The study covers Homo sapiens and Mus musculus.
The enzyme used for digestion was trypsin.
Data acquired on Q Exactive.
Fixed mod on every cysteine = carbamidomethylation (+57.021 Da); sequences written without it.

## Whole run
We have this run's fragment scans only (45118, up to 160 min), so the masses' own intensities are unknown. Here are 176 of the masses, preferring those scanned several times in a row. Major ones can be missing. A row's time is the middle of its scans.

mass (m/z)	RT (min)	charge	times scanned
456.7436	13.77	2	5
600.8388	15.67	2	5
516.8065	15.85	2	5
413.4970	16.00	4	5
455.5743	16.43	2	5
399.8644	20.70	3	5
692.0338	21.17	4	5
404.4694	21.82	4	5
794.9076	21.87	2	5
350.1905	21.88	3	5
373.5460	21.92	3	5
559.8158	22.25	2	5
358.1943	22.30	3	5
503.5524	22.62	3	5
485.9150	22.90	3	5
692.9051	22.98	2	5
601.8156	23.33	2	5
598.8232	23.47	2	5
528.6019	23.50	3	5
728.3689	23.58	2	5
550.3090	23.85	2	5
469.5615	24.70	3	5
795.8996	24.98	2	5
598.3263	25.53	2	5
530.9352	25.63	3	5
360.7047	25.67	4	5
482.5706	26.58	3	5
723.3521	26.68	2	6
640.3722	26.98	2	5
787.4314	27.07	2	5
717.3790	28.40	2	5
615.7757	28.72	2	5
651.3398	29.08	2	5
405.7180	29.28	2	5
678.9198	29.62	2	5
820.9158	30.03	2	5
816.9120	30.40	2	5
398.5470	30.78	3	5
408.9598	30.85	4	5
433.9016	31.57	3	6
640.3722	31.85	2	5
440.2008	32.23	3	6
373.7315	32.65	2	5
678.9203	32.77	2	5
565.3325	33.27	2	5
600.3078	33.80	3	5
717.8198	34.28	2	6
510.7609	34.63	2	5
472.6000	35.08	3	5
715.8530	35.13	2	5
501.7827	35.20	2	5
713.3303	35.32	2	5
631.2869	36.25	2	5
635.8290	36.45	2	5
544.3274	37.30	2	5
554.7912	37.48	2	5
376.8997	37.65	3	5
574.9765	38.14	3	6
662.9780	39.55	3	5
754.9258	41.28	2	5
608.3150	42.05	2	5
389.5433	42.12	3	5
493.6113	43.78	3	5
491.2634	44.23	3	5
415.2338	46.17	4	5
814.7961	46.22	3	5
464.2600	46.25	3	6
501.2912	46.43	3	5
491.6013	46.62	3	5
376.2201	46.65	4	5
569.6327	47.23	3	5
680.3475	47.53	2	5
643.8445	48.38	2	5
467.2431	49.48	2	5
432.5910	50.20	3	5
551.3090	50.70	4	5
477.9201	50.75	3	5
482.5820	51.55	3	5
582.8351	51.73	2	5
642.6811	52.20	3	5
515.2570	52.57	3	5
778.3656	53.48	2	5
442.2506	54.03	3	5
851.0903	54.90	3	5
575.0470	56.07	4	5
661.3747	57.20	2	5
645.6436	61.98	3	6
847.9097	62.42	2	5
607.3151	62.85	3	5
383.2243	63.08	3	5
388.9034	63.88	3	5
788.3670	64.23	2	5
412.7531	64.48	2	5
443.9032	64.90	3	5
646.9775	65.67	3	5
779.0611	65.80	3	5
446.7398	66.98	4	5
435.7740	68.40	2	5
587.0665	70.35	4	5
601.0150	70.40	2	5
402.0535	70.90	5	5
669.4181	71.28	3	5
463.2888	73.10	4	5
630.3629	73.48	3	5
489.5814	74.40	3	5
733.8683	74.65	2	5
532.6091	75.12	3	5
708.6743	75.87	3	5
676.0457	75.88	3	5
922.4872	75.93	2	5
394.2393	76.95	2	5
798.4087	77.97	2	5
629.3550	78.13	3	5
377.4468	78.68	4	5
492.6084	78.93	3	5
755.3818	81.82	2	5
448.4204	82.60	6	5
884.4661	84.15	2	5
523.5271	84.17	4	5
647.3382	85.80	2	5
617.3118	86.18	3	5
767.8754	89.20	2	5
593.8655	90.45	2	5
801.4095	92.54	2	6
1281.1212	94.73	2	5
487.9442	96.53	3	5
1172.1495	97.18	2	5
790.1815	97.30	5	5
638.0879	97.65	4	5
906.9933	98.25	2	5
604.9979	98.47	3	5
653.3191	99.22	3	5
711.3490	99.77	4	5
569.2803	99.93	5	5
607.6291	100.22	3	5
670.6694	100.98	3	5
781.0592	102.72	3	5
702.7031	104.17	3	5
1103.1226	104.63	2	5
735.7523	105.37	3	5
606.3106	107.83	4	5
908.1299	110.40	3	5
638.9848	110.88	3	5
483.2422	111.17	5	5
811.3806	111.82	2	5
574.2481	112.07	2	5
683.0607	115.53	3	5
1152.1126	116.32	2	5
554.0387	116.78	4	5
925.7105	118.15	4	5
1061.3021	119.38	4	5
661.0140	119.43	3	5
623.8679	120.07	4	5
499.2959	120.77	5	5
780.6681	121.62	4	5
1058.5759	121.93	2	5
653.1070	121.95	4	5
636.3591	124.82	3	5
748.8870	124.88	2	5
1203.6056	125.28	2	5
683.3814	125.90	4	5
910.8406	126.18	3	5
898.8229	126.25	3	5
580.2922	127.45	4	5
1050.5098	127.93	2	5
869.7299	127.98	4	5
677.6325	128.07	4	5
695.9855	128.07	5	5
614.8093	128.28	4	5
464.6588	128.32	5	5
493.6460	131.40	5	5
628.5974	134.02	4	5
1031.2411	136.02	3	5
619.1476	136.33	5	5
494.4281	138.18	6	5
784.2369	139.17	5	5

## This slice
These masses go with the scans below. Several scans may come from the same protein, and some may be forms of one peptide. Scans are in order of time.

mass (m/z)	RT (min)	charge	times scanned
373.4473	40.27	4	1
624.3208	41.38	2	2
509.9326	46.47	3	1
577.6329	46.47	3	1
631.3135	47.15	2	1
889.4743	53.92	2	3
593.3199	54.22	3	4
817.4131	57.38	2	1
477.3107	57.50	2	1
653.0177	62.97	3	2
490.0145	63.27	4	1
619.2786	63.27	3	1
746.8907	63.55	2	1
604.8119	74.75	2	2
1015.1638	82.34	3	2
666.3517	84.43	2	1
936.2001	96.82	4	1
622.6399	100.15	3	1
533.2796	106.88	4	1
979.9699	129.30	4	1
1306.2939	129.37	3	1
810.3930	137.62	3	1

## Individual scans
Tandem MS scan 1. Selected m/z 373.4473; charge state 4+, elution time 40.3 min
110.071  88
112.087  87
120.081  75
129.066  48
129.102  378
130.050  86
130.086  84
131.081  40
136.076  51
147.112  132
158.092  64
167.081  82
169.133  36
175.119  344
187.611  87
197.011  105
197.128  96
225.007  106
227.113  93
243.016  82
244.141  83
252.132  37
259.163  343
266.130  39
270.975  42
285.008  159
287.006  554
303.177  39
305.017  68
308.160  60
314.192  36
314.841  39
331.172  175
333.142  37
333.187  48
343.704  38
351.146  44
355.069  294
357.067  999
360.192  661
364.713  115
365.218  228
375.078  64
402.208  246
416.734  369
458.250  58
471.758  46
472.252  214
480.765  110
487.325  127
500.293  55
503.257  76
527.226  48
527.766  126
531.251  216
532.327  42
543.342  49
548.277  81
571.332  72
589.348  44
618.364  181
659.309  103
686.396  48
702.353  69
Proposed sequence: SRSAEQISDSVRR [near certain, 99%]
Protein: Protein SCO2 homolog, mitochondrial (SCO2, O43819)
Peak labels:
360.19 y6 2+
416.73 y7 2+
175.12 y1
259.16 y4 2+
402.21 b4
531.25 b5
472.25 y8-NH3 2+
331.17 b3
480.77 y8 2+
659.31 b6
227.11 b2-NH3
112.09 imm R-NH3
244.14 b2
503.26 a5
702.35 y6-NH3
158.09 y1-NH3
308.16 y5-NH3 2+
500.29 y4-NH3
471.76 y8-H2O 2+
266.13 b5 2+
303.18 a3
314.19 y2-NH3

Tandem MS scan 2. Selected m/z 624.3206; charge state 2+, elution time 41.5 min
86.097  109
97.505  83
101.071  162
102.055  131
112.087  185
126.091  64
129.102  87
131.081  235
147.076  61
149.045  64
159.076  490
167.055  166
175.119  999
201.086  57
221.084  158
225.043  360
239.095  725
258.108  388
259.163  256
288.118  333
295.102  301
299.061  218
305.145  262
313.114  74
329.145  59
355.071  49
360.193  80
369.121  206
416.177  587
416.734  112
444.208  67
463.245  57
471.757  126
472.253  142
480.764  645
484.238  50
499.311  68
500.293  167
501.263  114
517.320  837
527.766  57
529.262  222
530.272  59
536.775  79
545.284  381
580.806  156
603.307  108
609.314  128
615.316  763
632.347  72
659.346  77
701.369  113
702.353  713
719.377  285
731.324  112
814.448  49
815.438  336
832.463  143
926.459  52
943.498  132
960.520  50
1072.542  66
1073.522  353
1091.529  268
Against scan 1, the neutral mass is about 243.13 Da lighter. The peaks in common include that scan's y1, y6 2+, y7 2+ and y8 2+. Moved by the same mass: that scan's b4 to 159.08 (b2 here), b5 to 288.12 (b3 here), b6 to 416.18 (b4 here).
Proposed sequence: SAEQISDSVRR [near certain, 99%]
Protein: Protein SCO2 homolog, mitochondrial (SCO2, O43819)
Peak labels:
175.12 y1
517.32 y4
615.32 precursor-H2O 2+
702.35 y6-NH3
480.76 y8 2+
416.18 b4
159.08 b2
258.11 int(EQ)
545.28 y9 2+
1073.52 b10
815.44 y7-NH3
288.12 b3
719.38 y6
131.08 a2
529.26 b5
112.09 imm R-NH3
500.29 y4-NH3
101.07 imm Q
580.81 y10 2+
832.46 y7
472.25 y8-NH3 2+
943.50 y8-NH3
102.06 imm E
471.76 y8-H2O 2+
501.26 a5
701.37 y6-H2O
416.73 y7 2+
731.32 b7
86.10 imm L/I
360.19 y6 2+
536.78 y9-NH3 2+
632.35 y5
499.31 y4-H2O
444.21 int(QISD)
1072.54 y9-NH3
329.15 int(AEQ)
201.09 int(AE)
960.52 y8
814.45 y7-H2O

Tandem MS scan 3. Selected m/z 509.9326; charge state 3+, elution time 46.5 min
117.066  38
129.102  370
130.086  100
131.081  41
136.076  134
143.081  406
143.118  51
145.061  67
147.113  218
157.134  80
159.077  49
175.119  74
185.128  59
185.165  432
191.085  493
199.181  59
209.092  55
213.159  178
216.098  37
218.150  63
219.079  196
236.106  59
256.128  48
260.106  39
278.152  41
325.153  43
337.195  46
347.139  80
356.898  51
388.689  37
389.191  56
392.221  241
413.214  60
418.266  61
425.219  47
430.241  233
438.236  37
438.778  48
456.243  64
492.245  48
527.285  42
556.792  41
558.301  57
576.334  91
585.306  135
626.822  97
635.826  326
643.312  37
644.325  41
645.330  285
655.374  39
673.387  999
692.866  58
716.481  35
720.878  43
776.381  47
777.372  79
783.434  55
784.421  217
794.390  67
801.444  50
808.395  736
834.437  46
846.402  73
Proposed sequence: SGITGTTNKKDFMK [very likely, 90%]
Protein: Centrosomal protein of 57 kDa (CEP57, Q86XR8)
Peak labels:
129.10 y1-H2O
635.83 y11 2+
147.11 y1
585.31 y10 2+
130.09 y1-NH3
626.82 y11-H2O 2+
145.06 b2
425.22 y3
720.88 y13 2+
278.15 y2
556.79 y9 2+
117.07 a2
Further peaks fit a co-eluting peptide: SMQPGTSLAK [z=2] - y2 218.15, b2 219.08, b3 347.14, y4 418.27, y6 576.33, y7 673.39, y8 801.44

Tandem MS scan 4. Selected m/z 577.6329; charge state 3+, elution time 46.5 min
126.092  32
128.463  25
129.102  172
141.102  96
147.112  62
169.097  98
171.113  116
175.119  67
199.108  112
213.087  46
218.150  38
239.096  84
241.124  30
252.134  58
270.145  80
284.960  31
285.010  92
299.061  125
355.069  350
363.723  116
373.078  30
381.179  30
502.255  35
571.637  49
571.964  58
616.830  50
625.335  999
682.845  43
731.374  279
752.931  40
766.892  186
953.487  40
Proposed sequence: TPAPDPGSPRTPPPTSR [very likely, 90%]
Protein: DnaJ homolog subfamily C member 30, mitochondrial (DNAJC30, Q96LL9)
Peak labels:
625.34 y12 2+
731.37 y14 2+
766.89 y15 2+
171.11 a2
199.11 b2
169.10 int(PA)
141.10 int(PA-CO)
270.15 b3
175.12 y1
252.13 b3-H2O
213.09 int(PD)
682.85 y13 2+
381.18 int(PAPD)

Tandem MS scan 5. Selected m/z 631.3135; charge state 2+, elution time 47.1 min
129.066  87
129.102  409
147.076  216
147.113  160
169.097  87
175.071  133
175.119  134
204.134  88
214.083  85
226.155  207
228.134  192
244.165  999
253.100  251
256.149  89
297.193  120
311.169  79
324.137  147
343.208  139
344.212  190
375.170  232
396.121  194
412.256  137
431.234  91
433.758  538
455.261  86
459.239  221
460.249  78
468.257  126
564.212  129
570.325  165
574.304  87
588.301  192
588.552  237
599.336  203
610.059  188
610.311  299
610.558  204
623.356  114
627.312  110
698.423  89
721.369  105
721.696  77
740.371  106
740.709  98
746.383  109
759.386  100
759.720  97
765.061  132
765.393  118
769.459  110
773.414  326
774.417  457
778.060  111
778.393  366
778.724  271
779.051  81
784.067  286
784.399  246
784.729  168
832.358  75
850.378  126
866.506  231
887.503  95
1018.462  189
Proposed sequence: M(ox)PEPAKSAPAPK with a sodium ion in place of a proton (+21.982 Da) (unlocalised) [very likely, 90%]
Protein: Histone H2B type 1-K (H2BC12, O60814) (or a close relative)
Peak labels:
244.17 y2
433.76 y9 2+
129.10 y1-H2O
866.51 y9
226.16 y2-H2O
396.12 b3
1018.46 b10
570.33 y6
147.11 y1
412.26 y4
564.21 b5
850.38 b8
297.19 y3-H2O
769.46 y8
698.42 y7
455.26 int(PAKSA)
832.36 b8-H2O

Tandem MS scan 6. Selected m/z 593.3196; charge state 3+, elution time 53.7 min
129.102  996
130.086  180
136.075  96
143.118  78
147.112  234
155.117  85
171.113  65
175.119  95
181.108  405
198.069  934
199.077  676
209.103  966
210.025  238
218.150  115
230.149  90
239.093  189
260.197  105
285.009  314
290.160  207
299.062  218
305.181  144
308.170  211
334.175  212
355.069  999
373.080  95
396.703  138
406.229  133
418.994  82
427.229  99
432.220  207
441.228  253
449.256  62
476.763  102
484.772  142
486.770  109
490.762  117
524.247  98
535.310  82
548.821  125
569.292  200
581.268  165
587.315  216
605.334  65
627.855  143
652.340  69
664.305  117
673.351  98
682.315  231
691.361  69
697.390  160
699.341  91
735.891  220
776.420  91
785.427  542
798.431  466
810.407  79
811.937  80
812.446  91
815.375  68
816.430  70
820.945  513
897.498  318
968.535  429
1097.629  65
Proposed sequence: HAVSEGTKAVTKYTSAK [near certain, 99%]
Protein: Histone H2B type 1-K (H2BC12, O60814) (or a close relative)
Peak labels:
129.10 y1-H2O
209.10 b2
785.43 y15 2+
820.95 y16 2+
798.43 y7
968.54 y9
181.11 a2
897.50 y8
441.23 b9 2+
147.11 y1
682.32 b7
735.89 y14 2+
587.32 precursor-H2O 3+
308.17 b3
290.16 b3-H2O
432.22 b9-H2O 2+
569.29 y5
130.09 y1-NH3
581.27 b6
697.39 y6
305.18 y3
627.86 y12 2+
484.77 y9 2+
396.70 b8-H2O 2+
406.23 y4
548.82 y10 2+
664.31 b7-H2O
490.76 b10 2+
218.15 y2
524.25 b5
136.08 imm Y
776.42 y15-H2O 2+
812.45 y16-H2O 2+ isotope
230.15 int(TK)
811.94 y16-H2O 2+
810.41 b8
143.12 int(AV-CO)
816.43 b16 2+
171.11 int(AV)
605.33 b12 2+
449.26 y8 2+

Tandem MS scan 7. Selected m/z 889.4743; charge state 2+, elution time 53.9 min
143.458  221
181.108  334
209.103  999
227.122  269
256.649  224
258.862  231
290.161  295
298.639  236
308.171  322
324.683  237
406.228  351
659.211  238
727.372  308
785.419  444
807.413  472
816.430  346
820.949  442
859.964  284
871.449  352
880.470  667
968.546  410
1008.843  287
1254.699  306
Same neutral mass as scan 6, at another charge and at about the same time. Recurring here: scan 6's b2, b3, b16 2+, y4, y9, y15 2+ and y16 2+.
Proposed sequence: HAVSEGTKAVTKYTSAK [very likely, 90%]
Protein: Histone H2B type 1-K (H2BC12, O60814) (or a close relative)
Peak labels:
209.10 b2
880.47 precursor-H2O 2+
807.41 b16-H2O 2+
785.42 y15 2+
820.95 y16 2+
968.55 y9
406.23 y4
816.43 b16 2+
181.11 a2
308.17 b3
727.37 y14-NH3 2+
1254.70 y12
290.16 b3-H2O

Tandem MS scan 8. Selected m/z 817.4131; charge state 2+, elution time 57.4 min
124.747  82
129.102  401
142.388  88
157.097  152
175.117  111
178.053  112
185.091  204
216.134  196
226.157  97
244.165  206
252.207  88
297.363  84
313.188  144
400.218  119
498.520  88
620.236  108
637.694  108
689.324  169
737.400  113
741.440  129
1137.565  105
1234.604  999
Proposed sequence: SPSKPTLAYPESNSR [very likely, 90%]
Protein: Centrosomal protein of 57 kDa (CEP57, Q86XR8)
Peak labels:
1234.60 y11
185.09 b2
216.13 int(SK)
689.32 y6
157.10 a2
313.19 int(PSK)
400.22 b4
175.12 y1
1137.57 y10

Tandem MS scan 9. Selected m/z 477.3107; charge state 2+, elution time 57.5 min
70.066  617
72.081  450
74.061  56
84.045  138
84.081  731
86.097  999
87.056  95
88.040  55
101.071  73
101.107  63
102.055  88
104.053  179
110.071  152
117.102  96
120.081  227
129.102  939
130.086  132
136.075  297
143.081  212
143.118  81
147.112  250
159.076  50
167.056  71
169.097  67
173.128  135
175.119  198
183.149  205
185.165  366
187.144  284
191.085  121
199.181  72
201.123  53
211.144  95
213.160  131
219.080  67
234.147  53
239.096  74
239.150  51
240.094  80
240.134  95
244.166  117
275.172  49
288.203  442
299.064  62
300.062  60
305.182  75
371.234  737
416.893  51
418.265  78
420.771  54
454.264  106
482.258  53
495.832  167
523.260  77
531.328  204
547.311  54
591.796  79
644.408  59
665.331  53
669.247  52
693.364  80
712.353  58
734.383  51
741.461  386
Proposed sequence: IVPIKDIR [very likely, 90%]
Protein: Insulin-degrading enzyme (IDE, P14735)
Peak labels:
86.10 imm L/I
371.23 y6 2+
84.08 imm K-NH3
70.07 imm P
72.08 imm V
288.20 y2
741.46 y6
185.17 a2
183.15 int(PI-CO)
531.33 y4
175.12 y1
213.16 b2
454.26 int(PIKD)
211.14 int(PI)
101.11 imm K
644.41 y5
88.04 imm D
420.77 y7 2+

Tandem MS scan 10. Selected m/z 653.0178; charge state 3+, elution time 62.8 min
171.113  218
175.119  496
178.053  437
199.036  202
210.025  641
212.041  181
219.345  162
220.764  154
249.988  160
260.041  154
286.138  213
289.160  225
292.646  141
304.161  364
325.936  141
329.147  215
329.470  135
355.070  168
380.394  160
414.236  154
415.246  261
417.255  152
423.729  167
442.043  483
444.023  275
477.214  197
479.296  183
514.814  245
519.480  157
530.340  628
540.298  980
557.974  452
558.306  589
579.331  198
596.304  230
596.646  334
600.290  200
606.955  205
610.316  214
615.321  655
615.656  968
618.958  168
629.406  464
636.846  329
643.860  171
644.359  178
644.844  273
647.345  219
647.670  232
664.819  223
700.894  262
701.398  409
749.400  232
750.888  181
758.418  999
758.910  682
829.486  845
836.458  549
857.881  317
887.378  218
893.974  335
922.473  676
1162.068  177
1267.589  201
Proposed sequence: LGDGVDKDEAKAEVLKNR [near certain, 99%]
Protein: Cytochrome c oxidase assembly factor 7 (COA7, Q96BR5)
Peak labels:
758.42 y13 2+
615.66 y17 3+ isotope
829.49 y7
922.47 y17 2+
615.32 y17 3+
530.34 y4
558.31 y15 3+ isotope
836.46 y15 2+
175.12 y1
629.41 y5
557.97 y15 3+
701.40 y12 2+ isotope
893.97 y16 2+
636.85 y11 2+
700.89 y12 2+
415.25 y7 2+
514.81 y9 2+
749.40 y13-H2O 2+
289.16 y2
664.82 b13 2+
647.35 precursor-NH3 3+
171.11 b2
286.14 b3
600.29 b12 2+
579.33 y10 2+
479.30 y8 2+
417.26 y3

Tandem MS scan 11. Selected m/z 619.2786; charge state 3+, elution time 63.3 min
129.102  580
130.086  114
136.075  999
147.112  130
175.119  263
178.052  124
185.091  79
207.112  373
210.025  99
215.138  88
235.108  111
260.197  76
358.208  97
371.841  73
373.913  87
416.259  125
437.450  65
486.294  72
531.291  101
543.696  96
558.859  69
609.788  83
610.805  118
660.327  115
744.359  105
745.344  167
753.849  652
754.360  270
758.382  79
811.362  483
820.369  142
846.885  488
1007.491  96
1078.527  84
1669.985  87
Proposed sequence: YADQRLSSDCEDQIR [near certain, 99%]
Protein: Golgi apparatus protein 1 (GLG1, Q92896)
Peak labels:
136.08 imm Y
753.85 y12 2+
846.89 y14 2+
811.36 y13 2+
207.11 a2
175.12 y1
745.34 y12-NH3 2+
820.37 y6
416.26 y3
660.33 y5
235.11 b2
531.29 y4

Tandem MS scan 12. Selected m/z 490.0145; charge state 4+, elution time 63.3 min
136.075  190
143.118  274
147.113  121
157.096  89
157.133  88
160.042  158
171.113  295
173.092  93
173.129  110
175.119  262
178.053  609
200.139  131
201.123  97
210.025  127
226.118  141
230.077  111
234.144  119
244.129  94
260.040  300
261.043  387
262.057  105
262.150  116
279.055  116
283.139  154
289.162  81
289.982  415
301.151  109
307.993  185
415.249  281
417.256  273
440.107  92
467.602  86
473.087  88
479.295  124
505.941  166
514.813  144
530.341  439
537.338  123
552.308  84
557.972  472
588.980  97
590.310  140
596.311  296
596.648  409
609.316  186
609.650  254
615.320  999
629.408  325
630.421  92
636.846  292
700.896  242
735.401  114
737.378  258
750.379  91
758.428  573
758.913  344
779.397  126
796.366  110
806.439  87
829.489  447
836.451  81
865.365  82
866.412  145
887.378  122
The same neutral mass as scan 10, in a different charge state. Shared peaks include that scan's y7 2+, y8 2+, y9 2+, y11 2+, y12 2+, y15 2+, y15 3+ and y17 3+.
Proposed sequence: LGDGVDKDEAKAEVLKNR [near certain, 99%]
Protein: Cytochrome c oxidase assembly factor 7 (COA7, Q96BR5)
Peak labels:
615.32 y17 3+
557.97 y15 3+
829.49 y7
530.34 y4
596.65 y16 3+ isotope
629.41 y5
596.31 y16 3+
171.11 b2
636.85 y11 2+
415.25 y7 2+
143.12 a2
417.26 y3
175.12 y1
700.90 y12 2+
505.94 y13 3+
514.81 y9 2+
200.14 int(AK)
479.30 y8 2+
230.08 int(GDG)
244.13 int(DK)
157.10 int(GV)
467.60 y12 3+
289.16 y2
836.45 y15 2+

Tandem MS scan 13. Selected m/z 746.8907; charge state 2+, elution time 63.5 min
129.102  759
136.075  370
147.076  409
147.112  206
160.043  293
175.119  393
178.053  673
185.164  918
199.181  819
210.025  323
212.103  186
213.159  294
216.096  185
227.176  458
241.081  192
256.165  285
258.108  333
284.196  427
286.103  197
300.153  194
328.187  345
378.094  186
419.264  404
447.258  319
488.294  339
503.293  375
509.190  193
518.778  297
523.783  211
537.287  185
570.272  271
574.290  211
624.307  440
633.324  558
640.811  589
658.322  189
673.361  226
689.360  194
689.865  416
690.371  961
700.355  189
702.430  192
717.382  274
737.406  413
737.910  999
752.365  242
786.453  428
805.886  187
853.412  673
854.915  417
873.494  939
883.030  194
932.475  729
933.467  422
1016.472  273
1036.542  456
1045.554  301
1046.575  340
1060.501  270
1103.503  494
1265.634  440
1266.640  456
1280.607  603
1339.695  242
Proposed sequence: LVDEYSLNAGKQR [near certain, 99%]
Protein: Hexokinase-1 (HK1, P19367)
Peak labels:
873.49 y8
185.16 a2
1280.61 y11
640.81 y11 2+
1036.54 y9
786.45 y7
175.12 y1
136.08 imm Y
328.19 b3
488.29 y4
518.78 y9 2+
213.16 b2
673.36 y6
574.29 y10-H2O 2+
Further peaks fit a co-eluting peptide: ILGYINTGKQEGAK [z=2] - y1 147.11, b2 227.18, b3 284.20, b4 447.26, y7 717.38, y9 932.48, y10 1045.55, y12 1265.63

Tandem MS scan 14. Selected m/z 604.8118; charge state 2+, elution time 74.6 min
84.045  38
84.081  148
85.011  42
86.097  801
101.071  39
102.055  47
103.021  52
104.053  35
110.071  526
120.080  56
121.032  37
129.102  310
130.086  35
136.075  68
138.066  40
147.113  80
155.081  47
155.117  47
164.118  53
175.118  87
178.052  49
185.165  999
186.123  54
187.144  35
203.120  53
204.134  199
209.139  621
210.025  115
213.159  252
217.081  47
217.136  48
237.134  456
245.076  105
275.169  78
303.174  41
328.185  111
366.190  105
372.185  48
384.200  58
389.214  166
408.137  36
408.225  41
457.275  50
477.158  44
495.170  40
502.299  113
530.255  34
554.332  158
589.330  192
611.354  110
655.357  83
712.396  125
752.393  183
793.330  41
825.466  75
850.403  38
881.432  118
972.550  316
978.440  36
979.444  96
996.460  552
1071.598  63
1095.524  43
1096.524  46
Compared with scan 13, this peptide measures about 284.16 Da lighter. The peaks in common include that scan's b2 and b3. Shifted by that mass: that scan's y4 to 204.13 (y2 here), y7 to 502.30 (y5 here), y8 to 589.33 (y6 here), y9 to 752.39 (y7 here), y11 to 996.46 (y9 here).
Proposed sequence: LVDEYSLNAGK [near certain, 99%]
Protein: Hexokinase-1 (HK1, P19367)
Peak labels:
185.17 a2
86.10 imm L/I
996.46 y9
129.10 y1-H2O
213.16 b2
204.13 y2
589.33 y6
752.39 y7
389.21 y4
84.08 imm K-NH3
881.43 y8
502.30 y5
328.19 b3
245.08 int(DE)
979.44 y9-NH3
147.11 y1
275.17 y3
136.08 imm Y
186.12 y2-H2O
372.19 y4-NH3
102.06 imm E
217.08 int(DE-CO)
1096.52 y10 isotope
1095.52 y10
495.17 int(DEYS)
84.05 imm E-H2O
978.44 y9-H2O
408.14 int(DEY)
130.09 y1-NH3
Further peaks fit a co-eluting peptide: HVFLTGPPGVGK [z=2] - b2 237.13, b3 384.20, y5 457.28, y6 554.33, y7 611.35, b6 655.36, y8 712.40, y10 972.55

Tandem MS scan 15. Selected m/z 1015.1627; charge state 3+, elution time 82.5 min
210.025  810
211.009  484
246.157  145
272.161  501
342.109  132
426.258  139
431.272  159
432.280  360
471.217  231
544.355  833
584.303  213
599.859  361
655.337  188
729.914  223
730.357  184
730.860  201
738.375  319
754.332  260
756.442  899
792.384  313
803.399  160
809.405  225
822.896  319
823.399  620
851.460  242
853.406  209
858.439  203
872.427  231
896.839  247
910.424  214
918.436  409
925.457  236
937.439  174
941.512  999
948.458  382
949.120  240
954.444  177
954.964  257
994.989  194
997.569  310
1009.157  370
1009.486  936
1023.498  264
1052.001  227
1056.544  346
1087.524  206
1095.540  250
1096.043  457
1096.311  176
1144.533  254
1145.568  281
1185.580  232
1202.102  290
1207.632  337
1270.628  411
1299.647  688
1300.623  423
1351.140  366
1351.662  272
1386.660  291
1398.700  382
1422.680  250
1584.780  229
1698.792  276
Proposed sequence: SIAACHNVGLLAHDGQVN(deam)EDGQPDLGKAR [likely, 65%]; SIAACHNVGLLAHDGQVNEDGQPDLGKAR via the M+1 peak [long shot, 20%]; SIAACHNVGLLAHDGQ(deam)VNEDGQPDLGKAR [long shot, 10%]
Protein: Cytochrome c oxidase assembly factor 7 (COA7, Q96BR5)
Peak labels, taking the likeliest candidate:
941.51 y9
1009.49 precursor-NH3 3+
756.44 y7
544.36 y5
823.40 b16 2+ isotope
272.16 b3
1096.04 y21 2+
1300.62 y12
948.46 y27 3+
1009.16 precursor-H2O 3+
1351.14 y25 2+
1056.54 y10
1207.63 b12
822.90 b16 2+
1386.66 y26 2+
1145.57 y22 2+
1023.50 b10
754.33 b7
1144.53 b22 2+
1185.58 y11
872.43 b17 2+
1584.78 y15
1052.00 b20 2+
910.42 b9
853.41 b8
1087.52 y21-NH3 2+
730.86 b14 2+ isotope
730.36 b14 2+
954.44 y18 2+
431.27 y4
246.16 y2

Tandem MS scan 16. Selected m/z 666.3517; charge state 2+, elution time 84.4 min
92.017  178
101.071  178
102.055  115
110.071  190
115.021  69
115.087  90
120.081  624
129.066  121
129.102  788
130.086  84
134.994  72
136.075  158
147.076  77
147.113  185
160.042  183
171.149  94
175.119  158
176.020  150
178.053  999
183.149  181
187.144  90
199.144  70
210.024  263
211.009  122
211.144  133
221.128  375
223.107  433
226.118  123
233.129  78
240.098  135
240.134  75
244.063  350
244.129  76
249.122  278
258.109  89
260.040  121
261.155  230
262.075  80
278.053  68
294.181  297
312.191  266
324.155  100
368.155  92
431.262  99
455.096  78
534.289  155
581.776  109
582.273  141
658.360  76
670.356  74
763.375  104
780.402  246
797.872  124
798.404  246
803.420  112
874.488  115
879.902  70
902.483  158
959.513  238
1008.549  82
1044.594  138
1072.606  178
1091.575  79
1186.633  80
Proposed sequence: EQQKGVQPLTFG [very likely, 90%]
Protein: Cytochrome c oxidase assembly factor 7 (COA7, Q96BR5)
Peak labels:
120.08 imm F
223.11 y2
294.18 int(PLT-H2O)
312.19 int(PLT)
780.40 b7-H2O
798.40 b7
101.07 imm Q
534.29 y5
240.10 b2-H2O
102.06 a1
324.16 y3
368.16 b3-H2O
258.11 b2
1008.55 b9
1091.58 b10-H2O
670.36 b6

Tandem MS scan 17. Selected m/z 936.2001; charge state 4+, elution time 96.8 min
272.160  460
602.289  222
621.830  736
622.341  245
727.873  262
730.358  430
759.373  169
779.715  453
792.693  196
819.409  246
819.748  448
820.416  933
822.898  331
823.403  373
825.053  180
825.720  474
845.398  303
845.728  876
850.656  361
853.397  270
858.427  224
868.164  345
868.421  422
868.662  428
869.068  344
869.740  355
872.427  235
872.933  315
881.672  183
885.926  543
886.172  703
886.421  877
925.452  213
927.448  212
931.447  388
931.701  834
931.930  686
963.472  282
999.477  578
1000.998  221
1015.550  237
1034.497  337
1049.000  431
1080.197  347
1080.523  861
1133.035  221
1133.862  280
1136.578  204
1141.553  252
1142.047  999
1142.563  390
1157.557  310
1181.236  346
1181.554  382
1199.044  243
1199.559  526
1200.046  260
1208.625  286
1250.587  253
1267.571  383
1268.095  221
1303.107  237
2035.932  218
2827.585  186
Proposed sequence: SIAACHNVGLLAHDGQVNEDGQPDLGKARDYYTR via the M+1 peak [very likely, 90%]
Protein: Cytochrome c oxidase assembly factor 7 (COA7, Q96BR5)
Peak labels:
1142.05 y20 2+ isotope
820.42 y14 2+
886.42 y32 4+ 2nd isotope
845.73 y22 3+ isotope
1080.52 y29 3+ isotope
931.70 precursor-NH3 4+
621.83 y10 2+
886.17 y32 4+ isotope
999.48 y17 2+
885.93 y32 4+
272.16 b3
1049.00 y18 2+
730.36 b14 2+
868.42 y31 4+ isotope
931.45 precursor-H2O 4+
1267.57 y22 2+
823.40 b16 2+ isotope
1080.20 y29 3+
868.16 y31 4+
869.07 y23 3+
1034.50 y28 3+
822.90 b16 2+
872.93 b17 2+ isotope
845.40 y22 3+
963.47 y26 3+
853.40 b8
727.87 y12 2+
1141.55 y20 2+
1199.04 y21 2+
1303.11 y23 2+
872.43 b17 2+
602.29 y4
1133.04 y20-NH3 2+
927.45 y7-NH3
1136.58 b11

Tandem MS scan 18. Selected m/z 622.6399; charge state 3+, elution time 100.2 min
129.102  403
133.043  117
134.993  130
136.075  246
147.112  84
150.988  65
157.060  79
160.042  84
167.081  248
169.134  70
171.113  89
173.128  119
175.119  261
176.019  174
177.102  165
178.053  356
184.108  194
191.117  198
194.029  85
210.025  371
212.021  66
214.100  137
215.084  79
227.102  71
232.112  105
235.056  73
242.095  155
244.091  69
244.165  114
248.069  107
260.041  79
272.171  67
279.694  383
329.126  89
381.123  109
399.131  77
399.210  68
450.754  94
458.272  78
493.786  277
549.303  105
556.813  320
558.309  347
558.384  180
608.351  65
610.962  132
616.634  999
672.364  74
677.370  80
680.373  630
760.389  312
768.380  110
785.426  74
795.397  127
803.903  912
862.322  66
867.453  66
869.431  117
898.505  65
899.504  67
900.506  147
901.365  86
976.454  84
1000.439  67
Proposed sequence: QMSCLMEALEDKRVR [near certain, 99%]
Protein: Golgi apparatus protein 1 (GLG1, Q92896)
Peak labels:
616.63 precursor-H2O 3+
803.90 y13 2+
680.37 y11 2+
279.69 y4 2+
558.31 y9 2+
760.39 y12 2+
493.79 y8 2+
175.12 y1
558.38 y4
242.10 b2-H2O
795.40 y13-NH3 2+
869.43 y14 2+
133.04 imm C(cam)
248.07 int(SC)
549.30 y9-H2O 2+
232.11 a2
329.13 b3-H2O
458.27 y7 2+
785.43 y6-NH3
899.50 y7-NH3 isotope
862.32 b7-H2O
898.51 y7-NH3

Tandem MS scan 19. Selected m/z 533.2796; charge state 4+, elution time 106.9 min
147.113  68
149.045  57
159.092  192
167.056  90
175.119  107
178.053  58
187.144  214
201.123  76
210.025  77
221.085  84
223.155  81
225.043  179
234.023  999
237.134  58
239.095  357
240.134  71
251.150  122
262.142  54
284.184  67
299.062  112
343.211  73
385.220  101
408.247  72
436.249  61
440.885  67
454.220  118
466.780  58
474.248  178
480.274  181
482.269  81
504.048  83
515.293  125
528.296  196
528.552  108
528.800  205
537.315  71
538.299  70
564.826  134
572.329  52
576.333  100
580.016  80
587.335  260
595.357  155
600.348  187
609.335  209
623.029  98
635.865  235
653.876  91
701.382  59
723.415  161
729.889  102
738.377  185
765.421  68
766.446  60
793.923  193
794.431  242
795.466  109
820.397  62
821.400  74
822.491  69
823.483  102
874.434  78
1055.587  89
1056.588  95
Proposed sequence: AAQLCGAGMAAVVDKIRENR [near certain, 99%]
Protein: Hexokinase-1 (HK1, P19367) (or a close relative)
Peak labels:
794.43 y15 2+ isotope
635.87 y11 2+
793.92 y15 2+
600.35 y10 2+
564.83 y9 2+
515.29 y8 2+
175.12 y1
729.89 y13 2+
408.25 y6 2+
765.42 y14 2+
701.38 y12 2+
Further peaks fit a co-eluting peptide: LRDPLQVHLPLRQIGEKD [z=4] - y2 262.14, b3 385.22, b4 482.27, b5 595.36, b6 723.42, y9 1055.59

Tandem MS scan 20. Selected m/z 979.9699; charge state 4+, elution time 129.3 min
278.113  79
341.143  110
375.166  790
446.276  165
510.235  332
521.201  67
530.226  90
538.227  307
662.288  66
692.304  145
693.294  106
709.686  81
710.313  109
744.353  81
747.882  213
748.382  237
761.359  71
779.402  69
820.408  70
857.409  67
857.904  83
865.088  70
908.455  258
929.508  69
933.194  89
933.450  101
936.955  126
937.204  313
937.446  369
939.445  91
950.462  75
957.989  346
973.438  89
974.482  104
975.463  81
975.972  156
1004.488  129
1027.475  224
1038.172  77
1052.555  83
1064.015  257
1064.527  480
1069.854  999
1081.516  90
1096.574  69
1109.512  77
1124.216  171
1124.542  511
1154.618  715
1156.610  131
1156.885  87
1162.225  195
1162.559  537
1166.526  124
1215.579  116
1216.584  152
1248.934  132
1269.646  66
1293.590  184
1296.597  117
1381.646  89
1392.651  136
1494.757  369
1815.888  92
Proposed sequence: ATPYNYPVPVRDDGNMPDVPSHPQDPQGPSLEWLK [very likely, 90%]
Protein: NADH dehydrogenase [ubiquinone] 1 alpha subcomplex subunit 3 (NDUFA3, O95167)
Peak labels:
1069.85 y29 3+
375.17 int(PYN)
1154.62 y10
1162.56 y31 3+ isotope
1124.54 y30 3+ isotope
1494.76 y13
957.99 y17 2+
937.20 y33 4+ isotope
538.23 int(PYNY)
908.46 y16 2+
748.38 y13 2+ isotope
747.88 y13 2+
1162.23 y31 3+
1124.22 y30 3+
446.28 y3
1216.58 y32 3+
692.30 b6-H2O
1248.93 y33 3+
1004.49 y27 3+
936.96 y33 4+
341.14 int(PQD)
710.31 b6
1815.89 y16
530.23 b5-NH3
709.69 y19 3+
975.46 precursor-H2O 4+
278.11 int(YN)
929.51 y8
1269.65 y11
662.29 int(PSHPQD)

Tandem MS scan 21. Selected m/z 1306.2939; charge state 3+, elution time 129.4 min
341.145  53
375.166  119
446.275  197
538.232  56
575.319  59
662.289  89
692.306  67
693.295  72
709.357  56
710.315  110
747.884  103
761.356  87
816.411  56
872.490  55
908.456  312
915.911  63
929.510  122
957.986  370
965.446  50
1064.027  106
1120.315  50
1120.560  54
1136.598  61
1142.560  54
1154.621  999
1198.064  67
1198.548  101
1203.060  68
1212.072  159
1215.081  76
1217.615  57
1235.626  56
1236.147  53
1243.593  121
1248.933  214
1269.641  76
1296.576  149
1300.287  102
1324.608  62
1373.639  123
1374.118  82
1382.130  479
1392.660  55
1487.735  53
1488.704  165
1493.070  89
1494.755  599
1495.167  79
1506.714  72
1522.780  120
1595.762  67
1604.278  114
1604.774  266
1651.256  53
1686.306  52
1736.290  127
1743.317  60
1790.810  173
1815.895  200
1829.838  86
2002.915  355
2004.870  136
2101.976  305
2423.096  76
Same neutral mass as scan 20, at another charge and at about the same time. The peaks in common include scan 20's y10, y11, y13, y13 2+, y16, y16 2+, y17 2+ and y33 3+.
Proposed sequence: ATPYNYPVPVRDDGNMPDVPSHPQDPQGPSLEWLK [very likely, 90%]
Protein: NADH dehydrogenase [ubiquinone] 1 alpha subcomplex subunit 3 (NDUFA3, O95167)
Peak labels:
1154.62 y10
1494.76 y13
1382.13 b25 2+
957.99 y17 2+
2002.92 b18
908.46 y16 2+
2101.98 b19
1604.77 y29 2+ isotope
1248.93 y33 3+
1815.90 y16
446.28 y3
1790.81 b16
1488.70 b13
1212.07 b22 2+
1736.29 b32 2+
929.51 y8
375.17 int(PYN)
1604.28 y29 2+
710.32 b6
1064.03 y19 2+
747.88 y13 2+
1300.29 precursor-H2O 3+
662.29 int(PSHPQD)
2423.10 b22
1269.64 y11
1215.08 y22 2+
693.30 b6-NH3
1203.06 b22-H2O 2+
1595.76 y29-NH3 2+
692.31 b6-H2O
1324.61 b24 2+
1136.60 y10-H2O
575.32 y4
816.41 y14 2+
538.23 int(PYNY)
872.49 y7
341.15 int(PQD)

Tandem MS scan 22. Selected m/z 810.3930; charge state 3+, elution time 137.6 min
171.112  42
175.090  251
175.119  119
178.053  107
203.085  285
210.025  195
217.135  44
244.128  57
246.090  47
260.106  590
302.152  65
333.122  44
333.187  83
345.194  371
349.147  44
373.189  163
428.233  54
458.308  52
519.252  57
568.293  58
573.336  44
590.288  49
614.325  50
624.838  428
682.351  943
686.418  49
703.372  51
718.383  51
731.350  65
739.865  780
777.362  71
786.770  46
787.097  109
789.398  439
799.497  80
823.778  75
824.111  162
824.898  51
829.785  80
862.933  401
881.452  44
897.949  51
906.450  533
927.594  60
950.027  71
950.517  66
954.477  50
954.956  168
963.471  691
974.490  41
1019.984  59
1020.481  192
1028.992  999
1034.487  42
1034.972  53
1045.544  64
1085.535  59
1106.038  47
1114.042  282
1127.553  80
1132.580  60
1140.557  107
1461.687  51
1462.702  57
Proposed sequence: AMGIMNSFVN(deam)DIFERIAGEASR [near certain, 99%]
Protein: Histone H2B type 1-K (H2BC12, O60814) (or a close relative)
Peak labels:
1028.99 y18 2+
682.35 y12 2+
739.87 y13 2+
963.47 y17 2+
260.11 b3
906.45 y16 2+
789.40 y14 2+
624.84 y11 2+
862.93 y15 2+
345.19 a4
203.09 b2
1114.04 y20 2+
175.09 a2
1020.48 y18-NH3 2+
954.96 y17-NH3 2+
373.19 b4
175.12 y1
333.19 y3
731.35 y13-NH3 2+
302.15 int(MGI)
1019.98 y18-H2O 2+
1085.54 y19 2+
568.29 y10 2+
1462.70 y13-NH3 isotope
519.25 y5
703.37 y7
1461.69 y13-NH3
590.29 y6
246.09 int(MN)
349.15 int(NSF)
333.12 int(MNS)
171.11 int(GI)

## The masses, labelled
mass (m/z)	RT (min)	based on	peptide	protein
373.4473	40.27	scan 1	SRSAEQISDSVRR	SCO2
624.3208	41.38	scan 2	SAEQISDSVRR	SCO2
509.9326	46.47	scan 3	SGITGTTNKKDFMK	CEP57
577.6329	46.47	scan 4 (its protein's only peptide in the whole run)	TPAPDPGSPRTPPPTSR	DNAJC30 (rests on one peptide)
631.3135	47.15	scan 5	M(ox)PEPAKSAPAPK, carrying a sodium ion in place of a proton (+21.982 Da) at an undetermined site	H2BC12 (or a close relative)
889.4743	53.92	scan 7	HAVSEGTKAVTKYTSAK	H2BC12 (or a close relative)
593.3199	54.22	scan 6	HAVSEGTKAVTKYTSAK	H2BC12 (or a close relative)
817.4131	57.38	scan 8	SPSKPTLAYPESNSR	CEP57
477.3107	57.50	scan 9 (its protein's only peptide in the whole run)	IVPIKDIR	IDE (rests on one peptide)
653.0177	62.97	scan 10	LGDGVDKDEAKAEVLKNR	COA7
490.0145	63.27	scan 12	LGDGVDKDEAKAEVLKNR	COA7
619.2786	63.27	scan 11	YADQRLSSDCEDQIR	GLG1
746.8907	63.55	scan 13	LVDEYSLNAGKQR	HK1
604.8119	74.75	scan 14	LVDEYSLNAGK	HK1
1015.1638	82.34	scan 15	SIAACHNVGLLAHDGQVN(deam)EDGQPDLGKAR (modification uncertain)	COA7
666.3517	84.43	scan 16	EQQKGVQPLTFG	COA7
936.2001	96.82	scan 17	SIAACHNVGLLAHDGQVNEDGQPDLGKARDYYTR via the M+1 peak	COA7
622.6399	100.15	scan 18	QMSCLMEALEDKRVR	GLG1
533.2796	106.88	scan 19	AAQLCGAGMAAVVDKIRENR	HK1 (or a close relative)
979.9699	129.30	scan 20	ATPYNYPVPVRDDGNMPDVPSHPQDPQGPSLEWLK	NDUFA3
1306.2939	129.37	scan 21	ATPYNYPVPVRDDGNMPDVPSHPQDPQGPSLEWLK	NDUFA3
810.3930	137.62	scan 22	AMGIMNSFVN(deam)DIFERIAGEASR	H2BC12 (or a close relative)

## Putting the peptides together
- Scans 1 and 2: 2 peptides of Protein SCO2 homolog, mitochondrial (SCO2, O43819). These scans cover residues 244-256 of its 266 residues.
- Scans 3 and 8: 2 peptides of Centrosomal protein of 57 kDa (CEP57, Q86XR8). These scans cover residues 53-67 and 454-467 of its 500 residues.
- Scans 5, 6, 7 and 22: 3 peptides of Histone H2B type 1-K (H2BC12, O60814). These scans cover residues 1-12, 59-80 and 110-126 of its 126 residues. Each could also come from a close relative.
- Scans 10, 12, 15, 16 and 17: 4 peptides of Cytochrome c oxidase assembly factor 7 (COA7, Q96BR5). These scans cover residues 107-140, 196-213 and 220-231 of its 231 residues.
- Scans 11 and 18: 2 peptides of Golgi apparatus protein 1 (GLG1, Q92896). These scans cover residues 975-989 and 1089-1103 of its 1179 residues.
- Scans 13, 14 and 19: 3 peptides of Hexokinase-1 (HK1, P19367). These scans cover residues 728-740 and 830-849 of its 917 residues. 1 of the peptides could also come from a close relative.